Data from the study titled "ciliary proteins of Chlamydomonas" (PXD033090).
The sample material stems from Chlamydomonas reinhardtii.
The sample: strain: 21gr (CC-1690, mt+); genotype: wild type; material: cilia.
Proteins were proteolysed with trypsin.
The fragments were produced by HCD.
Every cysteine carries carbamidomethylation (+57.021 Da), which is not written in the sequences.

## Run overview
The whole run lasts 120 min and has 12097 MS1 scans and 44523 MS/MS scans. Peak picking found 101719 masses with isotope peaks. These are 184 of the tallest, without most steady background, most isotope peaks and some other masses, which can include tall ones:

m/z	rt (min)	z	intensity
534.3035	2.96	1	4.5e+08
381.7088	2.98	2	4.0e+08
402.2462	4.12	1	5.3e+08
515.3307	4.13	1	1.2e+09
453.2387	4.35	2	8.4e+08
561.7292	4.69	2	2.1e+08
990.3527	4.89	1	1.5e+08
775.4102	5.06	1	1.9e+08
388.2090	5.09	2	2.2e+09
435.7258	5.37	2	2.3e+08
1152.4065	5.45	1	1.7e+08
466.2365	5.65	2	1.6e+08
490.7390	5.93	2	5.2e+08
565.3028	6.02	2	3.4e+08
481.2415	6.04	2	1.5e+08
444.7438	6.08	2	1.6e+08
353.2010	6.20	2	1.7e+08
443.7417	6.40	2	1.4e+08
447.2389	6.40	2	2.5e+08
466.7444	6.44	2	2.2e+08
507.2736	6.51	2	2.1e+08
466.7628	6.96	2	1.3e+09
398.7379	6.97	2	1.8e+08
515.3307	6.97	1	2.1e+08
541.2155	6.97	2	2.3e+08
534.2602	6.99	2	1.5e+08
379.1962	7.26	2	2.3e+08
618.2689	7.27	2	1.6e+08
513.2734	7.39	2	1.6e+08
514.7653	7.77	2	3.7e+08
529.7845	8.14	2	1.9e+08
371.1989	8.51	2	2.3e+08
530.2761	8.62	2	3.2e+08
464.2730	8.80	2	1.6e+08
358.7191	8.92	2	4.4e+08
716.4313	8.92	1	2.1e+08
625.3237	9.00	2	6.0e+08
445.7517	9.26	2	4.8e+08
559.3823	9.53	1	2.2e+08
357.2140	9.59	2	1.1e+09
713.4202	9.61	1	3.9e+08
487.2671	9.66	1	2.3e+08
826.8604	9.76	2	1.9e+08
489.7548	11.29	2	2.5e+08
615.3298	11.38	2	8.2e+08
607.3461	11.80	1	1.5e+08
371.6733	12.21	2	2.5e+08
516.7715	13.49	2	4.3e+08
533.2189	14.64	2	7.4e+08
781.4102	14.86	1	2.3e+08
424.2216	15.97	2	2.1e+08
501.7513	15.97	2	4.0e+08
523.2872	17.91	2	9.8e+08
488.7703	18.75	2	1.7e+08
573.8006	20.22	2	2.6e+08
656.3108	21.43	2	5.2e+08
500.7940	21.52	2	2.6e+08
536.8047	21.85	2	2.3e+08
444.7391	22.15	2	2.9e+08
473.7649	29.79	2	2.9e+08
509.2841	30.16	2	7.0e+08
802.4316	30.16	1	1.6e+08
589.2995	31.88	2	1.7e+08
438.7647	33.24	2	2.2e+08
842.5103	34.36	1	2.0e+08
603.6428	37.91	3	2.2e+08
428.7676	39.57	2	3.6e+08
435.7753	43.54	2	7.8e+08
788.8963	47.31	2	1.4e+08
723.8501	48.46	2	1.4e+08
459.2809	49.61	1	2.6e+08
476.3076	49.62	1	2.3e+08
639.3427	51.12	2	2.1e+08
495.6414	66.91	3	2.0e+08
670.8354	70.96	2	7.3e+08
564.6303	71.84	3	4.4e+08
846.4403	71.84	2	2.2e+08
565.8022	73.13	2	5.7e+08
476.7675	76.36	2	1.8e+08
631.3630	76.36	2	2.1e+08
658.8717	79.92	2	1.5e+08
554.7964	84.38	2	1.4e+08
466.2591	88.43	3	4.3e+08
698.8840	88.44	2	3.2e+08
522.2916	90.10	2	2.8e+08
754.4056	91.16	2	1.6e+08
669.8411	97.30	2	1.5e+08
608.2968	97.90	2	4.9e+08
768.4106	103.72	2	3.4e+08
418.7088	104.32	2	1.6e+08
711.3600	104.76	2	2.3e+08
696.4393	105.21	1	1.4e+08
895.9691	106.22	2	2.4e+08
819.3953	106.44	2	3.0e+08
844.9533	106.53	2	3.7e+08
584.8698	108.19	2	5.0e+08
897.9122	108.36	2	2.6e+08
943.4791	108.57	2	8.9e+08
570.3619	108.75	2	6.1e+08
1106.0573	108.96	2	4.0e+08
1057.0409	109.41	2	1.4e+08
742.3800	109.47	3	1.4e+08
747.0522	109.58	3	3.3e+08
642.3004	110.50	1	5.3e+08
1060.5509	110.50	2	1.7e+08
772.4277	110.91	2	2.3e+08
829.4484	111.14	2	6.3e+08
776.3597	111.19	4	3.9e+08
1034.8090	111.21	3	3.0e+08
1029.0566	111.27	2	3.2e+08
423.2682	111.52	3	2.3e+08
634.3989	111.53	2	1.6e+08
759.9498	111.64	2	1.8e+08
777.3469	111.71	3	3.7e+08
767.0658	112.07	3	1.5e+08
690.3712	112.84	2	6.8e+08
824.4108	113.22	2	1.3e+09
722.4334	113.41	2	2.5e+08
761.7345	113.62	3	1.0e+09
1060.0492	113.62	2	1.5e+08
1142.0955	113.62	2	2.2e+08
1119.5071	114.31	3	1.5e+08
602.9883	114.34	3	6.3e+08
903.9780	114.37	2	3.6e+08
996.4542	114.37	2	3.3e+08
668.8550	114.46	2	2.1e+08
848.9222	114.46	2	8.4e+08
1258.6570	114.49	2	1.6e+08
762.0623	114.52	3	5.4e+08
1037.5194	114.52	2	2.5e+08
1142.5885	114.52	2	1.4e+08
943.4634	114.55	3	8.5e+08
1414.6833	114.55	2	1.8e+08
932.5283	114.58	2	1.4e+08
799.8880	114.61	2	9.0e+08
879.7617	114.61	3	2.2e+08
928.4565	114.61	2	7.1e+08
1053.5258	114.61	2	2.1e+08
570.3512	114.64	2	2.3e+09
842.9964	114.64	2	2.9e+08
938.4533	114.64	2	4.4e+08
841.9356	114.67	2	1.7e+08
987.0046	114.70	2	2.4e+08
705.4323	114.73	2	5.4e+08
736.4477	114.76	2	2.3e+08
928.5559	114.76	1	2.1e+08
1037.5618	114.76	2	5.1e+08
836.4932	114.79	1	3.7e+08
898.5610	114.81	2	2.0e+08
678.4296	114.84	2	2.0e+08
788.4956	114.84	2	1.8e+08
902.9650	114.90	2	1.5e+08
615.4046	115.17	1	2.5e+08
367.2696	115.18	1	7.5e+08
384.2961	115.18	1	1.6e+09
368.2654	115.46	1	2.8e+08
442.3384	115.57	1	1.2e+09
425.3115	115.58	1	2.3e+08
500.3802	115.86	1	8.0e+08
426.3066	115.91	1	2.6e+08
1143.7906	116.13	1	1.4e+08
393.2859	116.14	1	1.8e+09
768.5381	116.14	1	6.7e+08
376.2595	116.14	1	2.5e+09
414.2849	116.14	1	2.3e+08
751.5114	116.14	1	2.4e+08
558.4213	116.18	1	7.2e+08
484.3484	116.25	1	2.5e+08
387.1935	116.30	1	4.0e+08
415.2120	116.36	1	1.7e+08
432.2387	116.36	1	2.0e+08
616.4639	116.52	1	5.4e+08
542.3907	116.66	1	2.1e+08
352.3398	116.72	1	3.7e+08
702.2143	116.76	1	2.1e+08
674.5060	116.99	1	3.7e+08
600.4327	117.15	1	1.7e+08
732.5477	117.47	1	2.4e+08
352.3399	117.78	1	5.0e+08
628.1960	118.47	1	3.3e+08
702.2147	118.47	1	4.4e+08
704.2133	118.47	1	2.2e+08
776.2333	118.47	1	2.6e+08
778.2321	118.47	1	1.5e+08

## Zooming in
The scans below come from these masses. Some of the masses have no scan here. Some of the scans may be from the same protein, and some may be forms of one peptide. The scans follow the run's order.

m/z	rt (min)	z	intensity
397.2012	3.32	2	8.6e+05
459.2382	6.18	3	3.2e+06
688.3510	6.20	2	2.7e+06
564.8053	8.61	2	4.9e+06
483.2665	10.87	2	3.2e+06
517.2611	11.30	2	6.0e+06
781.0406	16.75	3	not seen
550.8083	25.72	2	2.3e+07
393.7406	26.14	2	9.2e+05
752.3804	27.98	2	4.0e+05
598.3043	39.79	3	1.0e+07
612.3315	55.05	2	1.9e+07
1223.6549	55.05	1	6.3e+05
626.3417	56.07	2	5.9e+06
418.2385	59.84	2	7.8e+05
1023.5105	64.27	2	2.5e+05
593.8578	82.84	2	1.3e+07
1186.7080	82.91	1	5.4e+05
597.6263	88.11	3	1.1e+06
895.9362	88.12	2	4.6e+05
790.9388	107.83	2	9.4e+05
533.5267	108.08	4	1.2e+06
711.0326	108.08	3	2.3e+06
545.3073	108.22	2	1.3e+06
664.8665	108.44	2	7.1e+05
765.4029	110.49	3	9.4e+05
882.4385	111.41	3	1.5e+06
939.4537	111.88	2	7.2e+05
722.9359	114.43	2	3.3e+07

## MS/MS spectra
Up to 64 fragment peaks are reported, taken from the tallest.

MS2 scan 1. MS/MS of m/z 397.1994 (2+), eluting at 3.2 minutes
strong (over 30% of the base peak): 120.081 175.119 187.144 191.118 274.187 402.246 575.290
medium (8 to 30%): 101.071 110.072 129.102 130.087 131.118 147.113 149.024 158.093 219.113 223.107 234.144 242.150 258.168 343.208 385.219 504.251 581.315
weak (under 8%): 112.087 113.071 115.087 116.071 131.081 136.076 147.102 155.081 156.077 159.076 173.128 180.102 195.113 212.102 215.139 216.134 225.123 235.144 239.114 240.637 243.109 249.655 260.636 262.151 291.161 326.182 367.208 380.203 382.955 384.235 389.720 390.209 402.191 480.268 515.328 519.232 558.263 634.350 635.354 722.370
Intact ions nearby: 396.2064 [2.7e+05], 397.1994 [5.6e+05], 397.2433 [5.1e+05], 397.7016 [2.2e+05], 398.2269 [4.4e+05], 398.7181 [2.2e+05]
First choice: AFANQSR
Conf.: very likely, 90%
Peak identities: 101.071 [Q immonium] | 112.087 [R-NH3 immonium] | 120.081 [F immonium] | 158.093 [y(1)-NH3] | 175.119 [y(1)] | 191.118 [a(2)] | 219.113 [b(2)] | 262.151 [y(2)] | 390.209 [y(3)] | 504.251 [y(4)] | 558.263 [y(5)-NH3] | 575.290 [y(5)]

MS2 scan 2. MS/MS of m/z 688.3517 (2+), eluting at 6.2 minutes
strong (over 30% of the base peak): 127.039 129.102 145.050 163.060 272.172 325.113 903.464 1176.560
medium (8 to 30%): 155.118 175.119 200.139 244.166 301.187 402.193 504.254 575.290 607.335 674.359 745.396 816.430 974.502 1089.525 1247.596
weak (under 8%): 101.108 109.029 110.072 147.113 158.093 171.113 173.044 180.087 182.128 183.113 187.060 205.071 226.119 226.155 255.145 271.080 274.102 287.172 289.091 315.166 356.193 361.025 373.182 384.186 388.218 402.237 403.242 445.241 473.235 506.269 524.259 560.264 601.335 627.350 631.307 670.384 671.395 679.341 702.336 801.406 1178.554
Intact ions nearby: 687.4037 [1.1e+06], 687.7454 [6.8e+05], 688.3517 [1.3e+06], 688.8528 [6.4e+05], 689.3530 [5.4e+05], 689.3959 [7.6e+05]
First choice: KATSGLSGGGAAQDR
Conf.: very likely, 95%
Peak identities: 101.108 [a(1)] | 158.093 [y(1)-NH3] | 175.119 [y(1)] | 182.128 [b(2)-H2O] | 183.113 [b(2)-NH3] | 200.139 [b(2)] | 301.187 [b(3)] | 388.218 [b(4)] | 445.241 [b(5)] | 627.350 [b(7)-H2O] | 679.341 [parent-H2O(2+)] | 1176.560 [y(13)] | 1247.596 [y(14)]

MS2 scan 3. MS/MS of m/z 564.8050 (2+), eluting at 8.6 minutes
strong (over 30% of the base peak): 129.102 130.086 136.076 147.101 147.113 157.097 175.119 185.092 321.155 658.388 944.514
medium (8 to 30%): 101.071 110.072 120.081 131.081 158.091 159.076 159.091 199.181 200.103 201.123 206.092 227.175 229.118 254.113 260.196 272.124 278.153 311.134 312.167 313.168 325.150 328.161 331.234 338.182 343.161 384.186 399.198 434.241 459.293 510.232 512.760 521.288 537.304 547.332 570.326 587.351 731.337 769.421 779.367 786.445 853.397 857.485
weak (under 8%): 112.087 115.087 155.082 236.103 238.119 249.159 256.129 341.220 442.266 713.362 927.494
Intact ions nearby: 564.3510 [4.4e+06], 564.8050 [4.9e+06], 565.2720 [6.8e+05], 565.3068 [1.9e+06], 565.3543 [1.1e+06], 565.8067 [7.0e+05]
First choice: SPSAQAQQAIK
Conf.: near certain, 99%
Peak identities: 101.071 [Q immonium] | 129.102 [y(1)-H2O] | 130.086 [y(1)-NH3] | 131.081 [internal SA-CO] | 147.113 [y(1)] | 157.097 [a(2)] | 159.076 [internal SA] | 185.092 [b(2)] | 200.103 [internal AQ] | 238.119 [internal PSA-H2O] | 254.113 [b(3)-H2O] | 256.129 [internal PSA] | 260.196 [y(2)] | 272.124 [b(3)] | 325.150 [b(4)-H2O] | 328.161 [internal QAQ] | 331.234 [y(3)] | 343.161 [b(4)] | 384.186 [internal PSAQ] | 399.198 [internal AQAQ] | 442.266 [y(4)-NH3] | 459.293 [y(4)] | 521.288 [y(10)(2+)] | 570.326 [y(5)-NH3] | 587.351 [y(5)] | 658.388 [y(6)] | 769.421 [y(7)-NH3] | 786.445 [y(7)] | 857.485 [y(8)] | 927.494 [y(9)-NH3] | 944.514 [y(9)]

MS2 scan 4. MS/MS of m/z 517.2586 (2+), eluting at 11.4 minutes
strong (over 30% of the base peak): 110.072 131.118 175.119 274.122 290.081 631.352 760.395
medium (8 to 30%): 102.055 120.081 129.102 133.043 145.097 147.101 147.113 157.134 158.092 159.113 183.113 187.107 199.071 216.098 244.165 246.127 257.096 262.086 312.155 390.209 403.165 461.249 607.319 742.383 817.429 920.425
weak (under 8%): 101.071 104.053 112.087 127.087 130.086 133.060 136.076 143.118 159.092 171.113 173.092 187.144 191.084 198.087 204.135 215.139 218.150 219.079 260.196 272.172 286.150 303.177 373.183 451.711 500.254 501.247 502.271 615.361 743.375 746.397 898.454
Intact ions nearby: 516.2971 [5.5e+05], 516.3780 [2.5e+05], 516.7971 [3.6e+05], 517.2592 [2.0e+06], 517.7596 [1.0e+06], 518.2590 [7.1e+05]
First choice: LCELGASQR
Conf.: near certain, 99%
Peak identities: 101.071 [Q immonium] | 102.055 [E immonium] | 112.087 [R-NH3 immonium] | 133.043 [C(cam) immonium] | 143.118 [internal LG-CO] | 158.092 [y(1)-NH3] | 171.113 [internal LG] | 175.119 [y(1)] | 198.087 [internal SQ-H2O] | 216.098 [internal SQ] | 246.127 [a(2)] | 262.086 [internal CE-CO] | 274.122 [b(2)] | 286.150 [y(2)-NH3] | 290.081 [internal CE] | 303.177 [y(2)] | 373.183 [y(3)-NH3] | 390.209 [y(3)] | 403.165 [b(3)] | 451.711 [y(8)-H2O(2+)] | 461.249 [y(4)] | 500.254 [y(5)-H2O] | 631.352 [y(6)] | 742.383 [y(7)-H2O] | 743.375 [y(7)-NH3] | 760.395 [y(7)] | 920.425 [y(8)]

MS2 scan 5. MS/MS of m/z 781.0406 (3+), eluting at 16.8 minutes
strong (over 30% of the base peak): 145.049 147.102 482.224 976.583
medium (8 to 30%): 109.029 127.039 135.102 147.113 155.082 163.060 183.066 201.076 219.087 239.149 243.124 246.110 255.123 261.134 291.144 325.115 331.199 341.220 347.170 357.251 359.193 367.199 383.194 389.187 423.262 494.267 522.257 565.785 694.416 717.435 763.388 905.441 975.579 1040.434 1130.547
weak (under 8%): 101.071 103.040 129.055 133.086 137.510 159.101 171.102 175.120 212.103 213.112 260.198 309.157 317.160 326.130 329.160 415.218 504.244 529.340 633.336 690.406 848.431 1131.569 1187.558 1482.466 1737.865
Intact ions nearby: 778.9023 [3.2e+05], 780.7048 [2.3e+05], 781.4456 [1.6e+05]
First choice: HSNSGGPSSTGALGPGAGGASATSAQR isolated at M+1
Conf.: very likely, 90%
Peak identities: 101.071 [Q immonium] | 175.120 [y(1)] | 565.785 [y(13)(2+)] | 633.336 [y(6)] | 848.431 [y(9)] | 905.441 [y(10)] | 1040.434 [b(12)] | 1130.547 [y(13)] | 1187.558 [y(14)]

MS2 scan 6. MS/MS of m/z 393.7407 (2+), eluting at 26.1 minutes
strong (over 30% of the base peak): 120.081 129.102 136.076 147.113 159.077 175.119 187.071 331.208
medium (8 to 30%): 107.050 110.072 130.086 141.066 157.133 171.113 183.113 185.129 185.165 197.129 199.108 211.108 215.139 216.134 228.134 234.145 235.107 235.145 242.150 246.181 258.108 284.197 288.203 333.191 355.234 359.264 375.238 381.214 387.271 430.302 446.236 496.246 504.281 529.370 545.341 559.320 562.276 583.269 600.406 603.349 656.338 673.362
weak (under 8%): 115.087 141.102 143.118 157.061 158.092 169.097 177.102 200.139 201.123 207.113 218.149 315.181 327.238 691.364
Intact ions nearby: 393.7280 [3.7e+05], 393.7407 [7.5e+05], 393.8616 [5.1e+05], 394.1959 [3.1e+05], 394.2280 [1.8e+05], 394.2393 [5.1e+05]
First choice: DAAVALVK
Conf.: near certain, 99%
Peak identities: 129.102 [y(1)-H2O] | 130.086 [y(1)-NH3] | 147.113 [y(1)] | 159.077 [a(2)] | 187.071 [b(2)] | 242.150 [internal AAV] | 246.181 [y(2)] | 258.108 [b(3)] | 284.197 [internal VAL] | 355.234 [internal AVAL] | 359.264 [y(3)] | 430.302 [y(4)] | 529.370 [y(5)] | 600.406 [y(6)]

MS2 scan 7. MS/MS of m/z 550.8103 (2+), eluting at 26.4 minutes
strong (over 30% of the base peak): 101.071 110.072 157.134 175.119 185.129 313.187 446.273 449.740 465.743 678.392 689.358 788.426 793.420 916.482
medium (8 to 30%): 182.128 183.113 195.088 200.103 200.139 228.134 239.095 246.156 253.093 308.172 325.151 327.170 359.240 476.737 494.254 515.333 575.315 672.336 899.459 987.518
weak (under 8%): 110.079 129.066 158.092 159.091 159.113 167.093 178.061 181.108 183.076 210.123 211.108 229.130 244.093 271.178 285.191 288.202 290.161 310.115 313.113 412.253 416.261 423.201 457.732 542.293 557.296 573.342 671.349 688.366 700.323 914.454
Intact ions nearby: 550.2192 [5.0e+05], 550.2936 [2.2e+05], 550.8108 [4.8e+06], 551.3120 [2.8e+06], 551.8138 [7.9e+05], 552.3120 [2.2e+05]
First choice: LAQVNESIAR
Conf.: near certain, 99%
Peak identities: 101.071 [Q immonium] | 157.134 [a(2)] | 158.092 [y(1)-NH3] | 175.119 [y(1)] | 185.129 [b(2)] | 200.103 [internal AQ] | 200.139 [internal QV-CO] | 228.134 [internal QV] | 229.130 [y(2)-NH3] | 244.093 [internal NE] | 246.156 [y(2)] | 285.191 [a(3)] | 313.187 [b(3)] | 359.240 [y(3)] | 412.253 [b(4)] | 446.273 [y(4)] | 449.740 [y(8)-H2O(2+)] | 542.293 [parent-NH3(2+)] | 575.315 [y(5)] | 671.349 [y(6)-H2O] | 672.336 [y(6)-NH3] | 689.358 [y(6)] | 788.426 [y(7)] | 899.459 [y(8)-NH3] | 916.482 [y(8)] | 987.518 [y(9)]

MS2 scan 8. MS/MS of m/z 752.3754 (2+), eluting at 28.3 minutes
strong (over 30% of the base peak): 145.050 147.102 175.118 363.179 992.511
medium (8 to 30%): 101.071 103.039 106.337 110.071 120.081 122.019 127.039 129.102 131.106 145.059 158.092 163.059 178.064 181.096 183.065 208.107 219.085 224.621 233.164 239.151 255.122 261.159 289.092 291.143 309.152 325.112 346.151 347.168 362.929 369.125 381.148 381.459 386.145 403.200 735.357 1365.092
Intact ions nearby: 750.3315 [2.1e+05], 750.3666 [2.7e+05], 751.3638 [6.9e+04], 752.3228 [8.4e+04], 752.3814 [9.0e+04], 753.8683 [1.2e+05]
First choice: no peptide assigned

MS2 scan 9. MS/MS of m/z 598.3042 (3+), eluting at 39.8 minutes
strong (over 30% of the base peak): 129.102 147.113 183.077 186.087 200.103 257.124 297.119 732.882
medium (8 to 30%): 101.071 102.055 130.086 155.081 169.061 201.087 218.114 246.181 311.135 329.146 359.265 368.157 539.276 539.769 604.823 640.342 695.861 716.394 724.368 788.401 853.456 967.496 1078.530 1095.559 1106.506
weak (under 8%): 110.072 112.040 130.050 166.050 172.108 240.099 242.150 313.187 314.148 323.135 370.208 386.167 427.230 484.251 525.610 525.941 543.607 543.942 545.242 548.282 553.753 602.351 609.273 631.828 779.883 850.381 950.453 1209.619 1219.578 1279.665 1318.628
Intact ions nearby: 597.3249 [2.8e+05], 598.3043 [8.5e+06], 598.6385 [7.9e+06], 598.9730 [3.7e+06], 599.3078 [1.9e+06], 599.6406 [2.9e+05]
First choice: [+42.0106]-SAQGQALQNHNNELVK
Conf.: near certain, 99%
Peak identities: 101.071 [Q immonium] | 102.055 [a(1)] | 110.072 [H immonium] | 129.102 [y(1)-H2O] | 130.050 [b(1)] | 130.086 [y(1)-NH3] | 147.113 [y(1)] | 172.108 [internal AQ-CO] | 183.077 [b(2)-H2O] | 186.087 [internal QG] | 200.103 [internal AQ] | 201.087 [b(2)] | 242.150 [internal LQ] | 246.181 [y(2)] | 257.124 [internal AQG] | 311.135 [b(3)-H2O] | 313.187 [internal QAL] | 314.148 [internal QGQ] | 329.146 [b(3)] | 359.265 [y(3)] | 368.157 [b(4)-H2O] | 370.208 [internal GQAL] | 386.167 [b(4)] | 427.230 [y(7)(2+)] | 484.251 [y(8)(2+)] | 539.276 [y(9)-H2O(2+)] | 539.769 [y(9)-NH3(2+)] | 548.282 [y(9)(2+)] | 602.351 [y(5)] | 604.823 [y(10)(2+)] | 631.828 [y(11)-NH3(2+)] | 640.342 [y(11)(2+)] | 695.861 [y(12)-NH3(2+)] | 716.394 [y(6)] | 724.368 [y(13)-NH3(2+)] | 732.882 [y(13)(2+)] | 788.401 [y(14)-NH3(2+)] | 853.456 [y(7)] | 967.496 [y(8)] | 1078.530 [y(9)-NH3] | 1095.559 [y(9)] | 1279.665 [y(11)]

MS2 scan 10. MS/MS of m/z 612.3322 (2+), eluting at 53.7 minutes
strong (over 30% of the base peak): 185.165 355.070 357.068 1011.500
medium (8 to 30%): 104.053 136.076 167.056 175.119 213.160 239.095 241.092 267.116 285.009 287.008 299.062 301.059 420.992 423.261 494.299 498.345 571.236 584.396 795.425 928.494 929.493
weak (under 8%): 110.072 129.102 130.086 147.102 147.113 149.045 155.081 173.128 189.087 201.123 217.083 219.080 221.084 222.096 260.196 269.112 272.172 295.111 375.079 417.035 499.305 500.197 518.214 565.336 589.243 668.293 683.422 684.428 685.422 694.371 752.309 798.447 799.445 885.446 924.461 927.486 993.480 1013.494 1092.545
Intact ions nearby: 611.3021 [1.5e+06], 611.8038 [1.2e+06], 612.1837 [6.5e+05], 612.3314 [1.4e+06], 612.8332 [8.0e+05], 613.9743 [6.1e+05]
First choice: VISETEAAYLK
Conf.: near certain, 99%
Peak identities: 129.102 [y(1)-H2O] | 130.086 [y(1)-NH3] | 136.076 [Y immonium] | 147.113 [y(1)] | 185.165 [a(2)] | 213.160 [b(2)] | 260.196 [y(2)] | 423.261 [y(3)] | 494.299 [y(4)] | 565.336 [y(5)] | 694.371 [y(6)] | 795.425 [y(7)] | 924.461 [y(8)] | 993.480 [y(9)-H2O] | 1011.500 [y(9)]

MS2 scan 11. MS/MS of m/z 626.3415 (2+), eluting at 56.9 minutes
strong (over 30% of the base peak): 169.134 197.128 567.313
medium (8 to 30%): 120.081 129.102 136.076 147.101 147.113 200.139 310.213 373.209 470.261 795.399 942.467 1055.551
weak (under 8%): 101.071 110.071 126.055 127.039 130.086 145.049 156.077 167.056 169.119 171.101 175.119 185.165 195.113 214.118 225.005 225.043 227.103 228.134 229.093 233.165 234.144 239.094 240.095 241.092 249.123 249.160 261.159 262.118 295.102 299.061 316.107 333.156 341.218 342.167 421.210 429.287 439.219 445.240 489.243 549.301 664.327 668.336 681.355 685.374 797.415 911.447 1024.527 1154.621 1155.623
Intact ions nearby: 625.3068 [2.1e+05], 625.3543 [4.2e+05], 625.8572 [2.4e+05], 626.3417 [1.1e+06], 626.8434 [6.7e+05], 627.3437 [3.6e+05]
First choice: no reliable match

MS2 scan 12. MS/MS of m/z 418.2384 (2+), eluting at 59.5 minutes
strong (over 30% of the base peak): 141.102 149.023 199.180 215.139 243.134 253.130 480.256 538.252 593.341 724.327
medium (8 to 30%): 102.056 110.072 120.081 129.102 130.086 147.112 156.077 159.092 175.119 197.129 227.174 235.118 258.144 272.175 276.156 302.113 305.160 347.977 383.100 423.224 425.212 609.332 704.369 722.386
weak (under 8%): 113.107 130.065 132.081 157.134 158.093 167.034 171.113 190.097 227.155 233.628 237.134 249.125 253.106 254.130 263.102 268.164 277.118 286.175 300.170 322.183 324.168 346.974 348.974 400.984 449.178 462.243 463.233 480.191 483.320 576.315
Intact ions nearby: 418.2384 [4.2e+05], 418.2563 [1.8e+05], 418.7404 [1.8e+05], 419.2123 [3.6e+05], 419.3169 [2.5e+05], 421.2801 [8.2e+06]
First choice: LEIGTFR
Conf.: very likely, 95%
Peak identities: 102.056 [E immonium] | 120.081 [F immonium] | 158.093 [y(1)-NH3] | 175.119 [y(1)] | 215.139 [a(2)] | 243.134 [b(2)] | 305.160 [y(2)-NH3] | 462.243 [y(4)-H2O] | 463.233 [y(4)-NH3] | 480.256 [y(4)] | 576.315 [y(5)-NH3] | 593.341 [y(5)] | 704.369 [y(6)-H2O] | 722.386 [y(6)]

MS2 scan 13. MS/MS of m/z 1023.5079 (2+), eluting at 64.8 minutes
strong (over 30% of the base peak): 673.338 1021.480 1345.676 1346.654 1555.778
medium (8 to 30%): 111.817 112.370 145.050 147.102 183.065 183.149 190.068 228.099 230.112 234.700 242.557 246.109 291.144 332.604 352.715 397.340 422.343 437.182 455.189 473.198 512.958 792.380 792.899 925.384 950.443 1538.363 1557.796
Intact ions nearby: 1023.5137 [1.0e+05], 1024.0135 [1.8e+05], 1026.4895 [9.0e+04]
First choice: SSASGTPLPGGIASATSQSGGGAK
Conf.: very likely, 90%
Peak identities: 228.099 [b(3)-H2O] | 230.112 [internal ASA] | 246.109 [b(3)] | 473.198 [b(6)-H2O] | 673.338 [y(16)(2+)] | 792.380 [y(9)] | 950.443 [y(11)] | 1021.480 [y(12)] | 1345.676 [y(16)] | 1555.778 [y(18)]

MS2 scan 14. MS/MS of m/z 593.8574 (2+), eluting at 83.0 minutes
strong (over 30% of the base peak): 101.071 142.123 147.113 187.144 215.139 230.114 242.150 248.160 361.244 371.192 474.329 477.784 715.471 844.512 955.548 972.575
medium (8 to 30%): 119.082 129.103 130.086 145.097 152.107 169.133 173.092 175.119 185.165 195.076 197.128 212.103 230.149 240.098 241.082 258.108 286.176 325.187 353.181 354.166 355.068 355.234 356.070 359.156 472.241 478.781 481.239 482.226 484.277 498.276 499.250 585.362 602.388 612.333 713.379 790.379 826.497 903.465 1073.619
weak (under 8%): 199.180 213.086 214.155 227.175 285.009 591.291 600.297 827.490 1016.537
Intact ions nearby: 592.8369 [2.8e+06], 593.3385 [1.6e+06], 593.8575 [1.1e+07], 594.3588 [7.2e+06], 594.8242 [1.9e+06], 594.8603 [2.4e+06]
First choice: ITQELQILTK
Conf.: near certain, 99%
Peak identities: 101.071 [Q immonium] | 129.103 [y(1)-H2O] | 130.086 [y(1)-NH3] | 147.113 [y(1)] | 187.144 [a(2)] | 197.128 [b(2)-H2O] | 199.180 [internal IL-CO] | 212.103 [internal TQ-H2O] | 214.155 [internal LQ-CO] | 215.139 [b(2)] | 227.175 [internal IL] | 230.114 [internal TQ] | 230.149 [y(2)-H2O] | 240.098 [internal QE-H2O] | 242.150 [internal LQ] | 248.160 [y(2)] | 258.108 [internal QE] | 325.187 [b(3)-H2O] | 353.181 [internal QEL-H2O] | 355.234 [internal LQI] | 359.156 [internal TQE] | 361.244 [y(3)] | 371.192 [internal QEL] | 472.241 [b(4)] | 474.329 [y(4)] | 477.784 [y(8)-H2O(2+)] | 484.277 [internal ELQI] | 499.250 [internal QELQ] | 585.362 [y(5)-NH3] | 602.388 [y(5)] | 713.379 [b(6)] | 715.471 [y(6)] | 826.497 [y(7)-H2O] | 827.490 [y(7)-NH3] | 844.512 [y(7)] | 955.548 [y(8)-NH3] | 972.575 [y(8)] | 1073.619 [y(9)]

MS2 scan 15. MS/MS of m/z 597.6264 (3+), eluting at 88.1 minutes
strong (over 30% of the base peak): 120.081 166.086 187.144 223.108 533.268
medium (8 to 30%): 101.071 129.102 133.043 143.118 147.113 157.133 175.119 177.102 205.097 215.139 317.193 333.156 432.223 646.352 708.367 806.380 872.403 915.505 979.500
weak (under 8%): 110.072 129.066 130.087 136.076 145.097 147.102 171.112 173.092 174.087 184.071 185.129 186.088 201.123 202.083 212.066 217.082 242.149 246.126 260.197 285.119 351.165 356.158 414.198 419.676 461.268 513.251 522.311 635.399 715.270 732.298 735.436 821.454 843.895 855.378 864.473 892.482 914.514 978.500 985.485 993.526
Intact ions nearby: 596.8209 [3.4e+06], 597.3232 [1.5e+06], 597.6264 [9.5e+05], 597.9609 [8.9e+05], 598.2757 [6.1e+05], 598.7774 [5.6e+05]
First choice: NNQRPFDLCITDAAR
Conf.: near certain, 99%
Peak identities: 101.071 [Q immonium] | 120.081 [F immonium] | 133.043 [C(cam) immonium] | 175.119 [y(1)] | 212.066 [b(2)-NH3] | 317.193 [y(3)] | 432.223 [y(4)] | 513.251 [b(4)] | 533.268 [y(5)] | 646.352 [y(6)] | 806.380 [y(7)] | 855.378 [b(7)-NH3] | 872.403 [b(7)] | 985.485 [b(8)]

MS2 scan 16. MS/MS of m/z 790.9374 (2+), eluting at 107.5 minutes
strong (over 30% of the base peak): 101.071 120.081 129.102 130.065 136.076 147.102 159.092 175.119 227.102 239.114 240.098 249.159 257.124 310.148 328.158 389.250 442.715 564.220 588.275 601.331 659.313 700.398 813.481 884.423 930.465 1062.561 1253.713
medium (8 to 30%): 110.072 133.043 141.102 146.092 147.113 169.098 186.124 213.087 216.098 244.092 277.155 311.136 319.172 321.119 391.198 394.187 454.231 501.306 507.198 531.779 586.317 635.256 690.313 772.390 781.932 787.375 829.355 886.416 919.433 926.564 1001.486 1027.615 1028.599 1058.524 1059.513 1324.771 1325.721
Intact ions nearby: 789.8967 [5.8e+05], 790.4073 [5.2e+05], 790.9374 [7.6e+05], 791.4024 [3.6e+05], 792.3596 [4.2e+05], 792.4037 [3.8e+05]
First choice: QQAPETIIVPDTLR
Conf.: near certain, 99%
Peak identities: 101.071 [a(1)] | 175.119 [y(1)] | 239.114 [b(2)-H2O] | 240.098 [b(2)-NH3] | 257.124 [b(2)] | 310.148 [b(3)-H2O] | 311.136 [b(3)-NH3] | 328.158 [b(3)] | 389.250 [y(3)] | 601.331 [y(5)] | 700.398 [y(6)] | 781.932 [parent-H2O(2+)] | 813.481 [y(7)] | 926.564 [y(8)] | 1027.615 [y(9)] | 1253.713 [y(11)]

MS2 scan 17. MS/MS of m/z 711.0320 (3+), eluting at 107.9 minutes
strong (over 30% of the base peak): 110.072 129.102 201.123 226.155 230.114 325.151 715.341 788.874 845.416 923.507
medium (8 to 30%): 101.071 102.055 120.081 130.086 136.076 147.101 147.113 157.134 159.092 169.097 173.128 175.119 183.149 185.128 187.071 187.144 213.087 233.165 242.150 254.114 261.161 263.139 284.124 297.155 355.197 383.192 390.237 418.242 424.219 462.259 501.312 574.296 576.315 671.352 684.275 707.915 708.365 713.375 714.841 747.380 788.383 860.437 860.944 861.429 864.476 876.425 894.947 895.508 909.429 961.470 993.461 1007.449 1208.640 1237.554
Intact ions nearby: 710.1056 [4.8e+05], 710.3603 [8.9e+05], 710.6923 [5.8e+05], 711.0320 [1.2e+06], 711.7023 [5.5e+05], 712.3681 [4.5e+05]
First choice: ADPKPADVEGDLPIHWAATK
Conf.: very likely, 90%
Peak identities: 102.055 [E immonium] | 110.072 [H immonium] | 129.102 [y(1)-H2O] | 130.086 [y(1)-NH3] | 147.113 [y(1)] | 159.092 [W immonium] | 187.071 [b(2)] | 284.124 [b(3)] | 390.237 [y(4)] | 462.259 [y(8)(2+)] | 576.315 [y(5)] | 713.375 [y(6)] | 860.437 [y(16)(2+)] | 860.944 [y(16)(2+) M+1] | 923.507 [y(8)] | 1208.640 [y(11)]

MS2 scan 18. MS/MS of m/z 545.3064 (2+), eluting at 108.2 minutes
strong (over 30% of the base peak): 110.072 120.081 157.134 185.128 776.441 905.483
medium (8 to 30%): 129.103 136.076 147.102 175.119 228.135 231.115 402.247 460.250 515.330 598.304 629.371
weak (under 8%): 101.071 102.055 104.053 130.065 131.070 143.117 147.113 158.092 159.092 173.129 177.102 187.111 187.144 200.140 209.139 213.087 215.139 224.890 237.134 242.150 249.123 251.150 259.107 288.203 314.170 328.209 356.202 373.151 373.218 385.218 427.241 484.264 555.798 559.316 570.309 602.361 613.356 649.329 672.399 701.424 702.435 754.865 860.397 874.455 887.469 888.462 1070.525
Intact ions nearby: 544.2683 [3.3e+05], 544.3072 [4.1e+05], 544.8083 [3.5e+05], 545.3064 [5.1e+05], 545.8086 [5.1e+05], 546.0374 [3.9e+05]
First choice: AIEFNINIR
Conf.: near certain, 99%
Peak identities: 102.055 [E immonium] | 120.081 [F immonium] | 157.134 [a(2)] | 158.092 [y(1)-NH3] | 175.119 [y(1)] | 185.128 [b(2)] | 200.140 [internal NI-CO] | 228.135 [internal NI] | 288.203 [y(2)] | 314.170 [b(3)] | 385.218 [y(3)-NH3] | 402.247 [y(3)] | 515.330 [y(4)] | 629.371 [y(5)] | 776.441 [y(6)] | 887.469 [y(7)-H2O] | 888.462 [y(7)-NH3] | 905.483 [y(7)]

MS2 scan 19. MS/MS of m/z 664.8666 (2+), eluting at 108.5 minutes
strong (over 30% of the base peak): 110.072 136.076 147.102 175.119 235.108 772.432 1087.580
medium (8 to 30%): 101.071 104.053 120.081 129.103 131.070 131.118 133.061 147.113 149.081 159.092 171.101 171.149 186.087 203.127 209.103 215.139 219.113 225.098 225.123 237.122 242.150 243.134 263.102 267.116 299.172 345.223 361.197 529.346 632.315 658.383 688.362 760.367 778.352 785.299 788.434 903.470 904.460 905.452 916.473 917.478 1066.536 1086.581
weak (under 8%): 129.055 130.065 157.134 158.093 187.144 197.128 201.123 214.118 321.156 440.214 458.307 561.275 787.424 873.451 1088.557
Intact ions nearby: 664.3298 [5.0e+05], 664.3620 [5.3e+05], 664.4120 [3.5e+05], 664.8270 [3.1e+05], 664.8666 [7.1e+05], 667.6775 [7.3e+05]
First choice: LQGIEVVEDAVR isolated at M+1
Conf.: very likely, 90%
Peak identities: 101.071 [Q immonium] | 158.093 [y(1)-NH3] | 175.119 [y(1)] | 225.123 [b(2)-NH3] | 242.150 [b(2)] | 299.172 [b(3)] | 345.223 [y(3)] | 688.362 [y(6)] | 787.424 [y(7)] | 788.434 [y(7) M+1] | 916.473 [y(8)] | 917.478 [y(8) M+1] | 1086.581 [y(10)] | 1087.580 [y(10) M+1]

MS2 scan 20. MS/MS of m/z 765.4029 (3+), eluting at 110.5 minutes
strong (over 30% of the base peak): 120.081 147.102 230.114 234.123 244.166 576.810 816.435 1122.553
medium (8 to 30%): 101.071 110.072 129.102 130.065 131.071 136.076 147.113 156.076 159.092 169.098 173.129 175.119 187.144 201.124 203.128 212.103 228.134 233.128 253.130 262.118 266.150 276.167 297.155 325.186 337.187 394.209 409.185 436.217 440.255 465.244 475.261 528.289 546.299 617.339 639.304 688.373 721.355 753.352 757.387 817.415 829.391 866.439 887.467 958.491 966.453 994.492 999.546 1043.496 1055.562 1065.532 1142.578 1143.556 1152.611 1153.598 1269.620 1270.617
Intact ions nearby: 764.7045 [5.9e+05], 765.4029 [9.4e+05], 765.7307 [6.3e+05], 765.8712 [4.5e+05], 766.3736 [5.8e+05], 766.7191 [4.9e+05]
First choice: no peptide assigned

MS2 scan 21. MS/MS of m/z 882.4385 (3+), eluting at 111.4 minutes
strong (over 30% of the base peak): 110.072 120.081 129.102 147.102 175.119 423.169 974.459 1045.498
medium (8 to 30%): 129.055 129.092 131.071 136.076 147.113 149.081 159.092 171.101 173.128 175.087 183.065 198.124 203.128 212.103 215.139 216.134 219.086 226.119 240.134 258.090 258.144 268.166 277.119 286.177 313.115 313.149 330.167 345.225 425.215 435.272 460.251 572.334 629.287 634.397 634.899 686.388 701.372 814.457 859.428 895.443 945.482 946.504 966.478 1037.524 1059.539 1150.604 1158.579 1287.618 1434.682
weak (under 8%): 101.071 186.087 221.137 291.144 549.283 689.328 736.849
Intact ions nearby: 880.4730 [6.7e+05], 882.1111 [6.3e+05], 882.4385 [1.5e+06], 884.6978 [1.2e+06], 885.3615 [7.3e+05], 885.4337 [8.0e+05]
First choice: SKPN[+0.9840]TVHYAAETGDLNMLEHFIR isolated at M+1
Conf.: toss-up, 45%
Competing matches: SKPNTVHYAAETGDLNMLEHFIR isolated at M+2 [toss-up, 40%]
Peak identities (first sequence): 110.072 [H immonium] | 120.081 [F immonium] | 136.076 [Y immonium] | 175.119 [y(1)] | 198.124 [b(2)-H2O] | 216.134 [b(2)] | 435.272 [y(3)] | 572.334 [y(4)] | 701.372 [y(5)] | 814.457 [y(6)] | 1059.539 [y(8)]

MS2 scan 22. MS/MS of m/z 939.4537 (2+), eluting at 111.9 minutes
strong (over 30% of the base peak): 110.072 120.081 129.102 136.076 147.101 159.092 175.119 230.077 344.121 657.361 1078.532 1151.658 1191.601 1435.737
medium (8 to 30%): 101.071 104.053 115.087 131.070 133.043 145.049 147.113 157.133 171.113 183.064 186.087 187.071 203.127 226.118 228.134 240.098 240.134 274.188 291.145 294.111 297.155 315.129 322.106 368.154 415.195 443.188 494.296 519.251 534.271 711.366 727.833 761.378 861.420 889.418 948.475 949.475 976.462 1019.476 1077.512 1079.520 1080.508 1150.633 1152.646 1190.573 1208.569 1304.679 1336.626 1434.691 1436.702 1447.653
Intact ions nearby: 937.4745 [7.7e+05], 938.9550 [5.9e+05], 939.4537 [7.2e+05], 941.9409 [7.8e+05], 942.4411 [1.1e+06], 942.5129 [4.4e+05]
First choice: unknown

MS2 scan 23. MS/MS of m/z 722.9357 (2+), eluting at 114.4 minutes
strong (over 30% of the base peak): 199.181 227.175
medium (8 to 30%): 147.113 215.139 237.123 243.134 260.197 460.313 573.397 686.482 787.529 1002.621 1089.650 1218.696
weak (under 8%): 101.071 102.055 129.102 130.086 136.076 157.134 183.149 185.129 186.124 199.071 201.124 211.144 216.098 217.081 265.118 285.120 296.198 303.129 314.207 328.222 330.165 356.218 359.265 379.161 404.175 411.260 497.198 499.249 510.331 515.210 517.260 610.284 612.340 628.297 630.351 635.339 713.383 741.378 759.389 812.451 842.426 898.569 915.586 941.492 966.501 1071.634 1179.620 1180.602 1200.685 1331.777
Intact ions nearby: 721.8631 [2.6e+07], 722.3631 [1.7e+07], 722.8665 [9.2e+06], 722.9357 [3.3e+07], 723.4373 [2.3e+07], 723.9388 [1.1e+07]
First choice: ILESSQTLLTVLK
Conf.: near certain, 99%
Peak identities: 101.071 [Q immonium] | 102.055 [E immonium] | 129.102 [y(1)-H2O] | 130.086 [y(1)-NH3] | 147.113 [y(1)] | 199.071 [internal ES-H2O] | 199.181 [a(2)] | 201.124 [internal TV] | 215.139 [internal TL] | 216.098 [internal SQ] | 217.081 [internal ES] | 227.175 [b(2)] | 243.134 [internal LE] | 260.197 [y(2)] | 285.120 [internal SSQ-H2O] | 296.198 [internal LTV-H2O] | 303.129 [internal SSQ] | 314.207 [internal LTV] | 328.222 [a(3)] | 330.165 [internal LES] | 356.218 [b(3)] | 359.265 [y(3)] | 404.175 [internal SSQT] | 460.313 [y(4)] | 573.397 [y(5)] | 686.482 [y(6)] | 741.378 [b(7)-H2O] | 759.389 [b(7)] | 787.529 [y(7)] | 915.586 [y(8)] | 1002.621 [y(9)] | 1071.634 [y(10)-H2O] | 1089.650 [y(10)] | 1200.685 [y(11)-H2O] | 1218.696 [y(11)] | 1331.777 [y(12)]

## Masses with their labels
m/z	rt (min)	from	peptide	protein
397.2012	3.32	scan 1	AFANQSR	Uncharacterized protein (A0A2K3CZ84)
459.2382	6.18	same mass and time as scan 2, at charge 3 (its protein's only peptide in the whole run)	KATSGLSGGGAAQDR	Polycystin cation channel PKD1/PKD2 domain-containing protein (A0A2K3DIK3) (rests on one peptide)
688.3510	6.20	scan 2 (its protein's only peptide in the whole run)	KATSGLSGGGAAQDR	Polycystin cation channel PKD1/PKD2 domain-containing protein (A0A2K3DIK3) (rests on one peptide)
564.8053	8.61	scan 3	SPSAQAQQAIK	Flagellar associated protein (A8J2V7)
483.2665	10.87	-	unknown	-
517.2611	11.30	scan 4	LCELGASQR	Uncharacterized protein (A0A2K3CYA2)
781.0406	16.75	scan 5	HSNSGGPSSTGALGPGAGGASATSAQR isolated at M+1	Uncharacterized protein (A0A2K3CZ84)
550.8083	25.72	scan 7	LAQVNESIAR	SSNA1
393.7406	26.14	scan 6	DAAVALVK	Uncharacterized protein (A0A2K3CYA2)
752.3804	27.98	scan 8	unknown	-
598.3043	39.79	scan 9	[+42.0106]-SAQGQALQNHNNELVK	SSNA1
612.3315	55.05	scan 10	VISETEAAYLK	SSNA1
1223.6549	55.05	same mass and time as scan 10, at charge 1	VISETEAAYLK	SSNA1
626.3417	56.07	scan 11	unknown	-
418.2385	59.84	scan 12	LEIGTFR	Uncharacterized protein (A0A2K3CZ84)
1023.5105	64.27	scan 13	SSASGTPLPGGIASATSQSGGGAK	Uncharacterized protein (A0A2K3CZ84)
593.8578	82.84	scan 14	ITQELQILTK	SSNA1
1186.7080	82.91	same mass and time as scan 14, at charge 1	ITQELQILTK	SSNA1
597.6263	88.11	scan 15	NNQRPFDLCITDAAR	Uncharacterized protein (A0A2K3CYA2)
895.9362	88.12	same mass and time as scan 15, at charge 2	NNQRPFDLCITDAAR	Uncharacterized protein (A0A2K3CYA2)
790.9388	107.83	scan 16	QQAPETIIVPDTLR	Uncharacterized protein (A0A2K3CZ84)
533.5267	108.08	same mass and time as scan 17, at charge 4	ADPKPADVEGDLPIHWAATK	Uncharacterized protein (A0A2K3CYA2)
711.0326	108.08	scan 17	ADPKPADVEGDLPIHWAATK	Uncharacterized protein (A0A2K3CYA2)
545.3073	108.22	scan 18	AIEFNINIR	Flagellar associated protein (A8J2V7)
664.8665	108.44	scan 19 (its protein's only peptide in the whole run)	LQGIEVVEDAVR isolated at M+1	Uncharacterized protein (A0A2K3CY58) (rests on one peptide)
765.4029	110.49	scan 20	unknown	-
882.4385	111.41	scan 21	SKPN[+0.9840]TVHYAAETGDLNMLEHFIR isolated at M+1 (uncertain)	Uncharacterized protein (A0A2K3CYA2)
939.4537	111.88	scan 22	unknown	-
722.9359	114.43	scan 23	ILESSQTLLTVLK	SSNA1

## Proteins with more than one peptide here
- Scans 1, 5, 12, 13 and 16: 5 peptides of Uncharacterized protein (CHLRE_13g564500v5, A0A2K3CZ84). These scans cover residues 103-109, 318-331, 335-341, 610-636 and 650-673 of its 1042 residues.
- Scans 3 and 18: 2 peptides of Flagellar associated protein (CHLRE_03g146587v5, A8J2V7). These scans cover residues 6-16 and 45-53 of its 183 residues.
- Scans 4, 6, 15, 17 and 21: 5 peptides of Uncharacterized protein (CHLRE_14g625500v5, A0A2K3CYA2). These scans cover residues 11-33, 111-130, 167-174, 205-213 and 218-232 of its 478 residues.
- Scans 7, 9, 10, 14 and 23: 5 peptides of Microtubule nucleation factor SSNA1 (SSNA1, Q9XF62). These scans cover residues 2-17, 43-52, 54-63 and 74-97 of its 111 residues.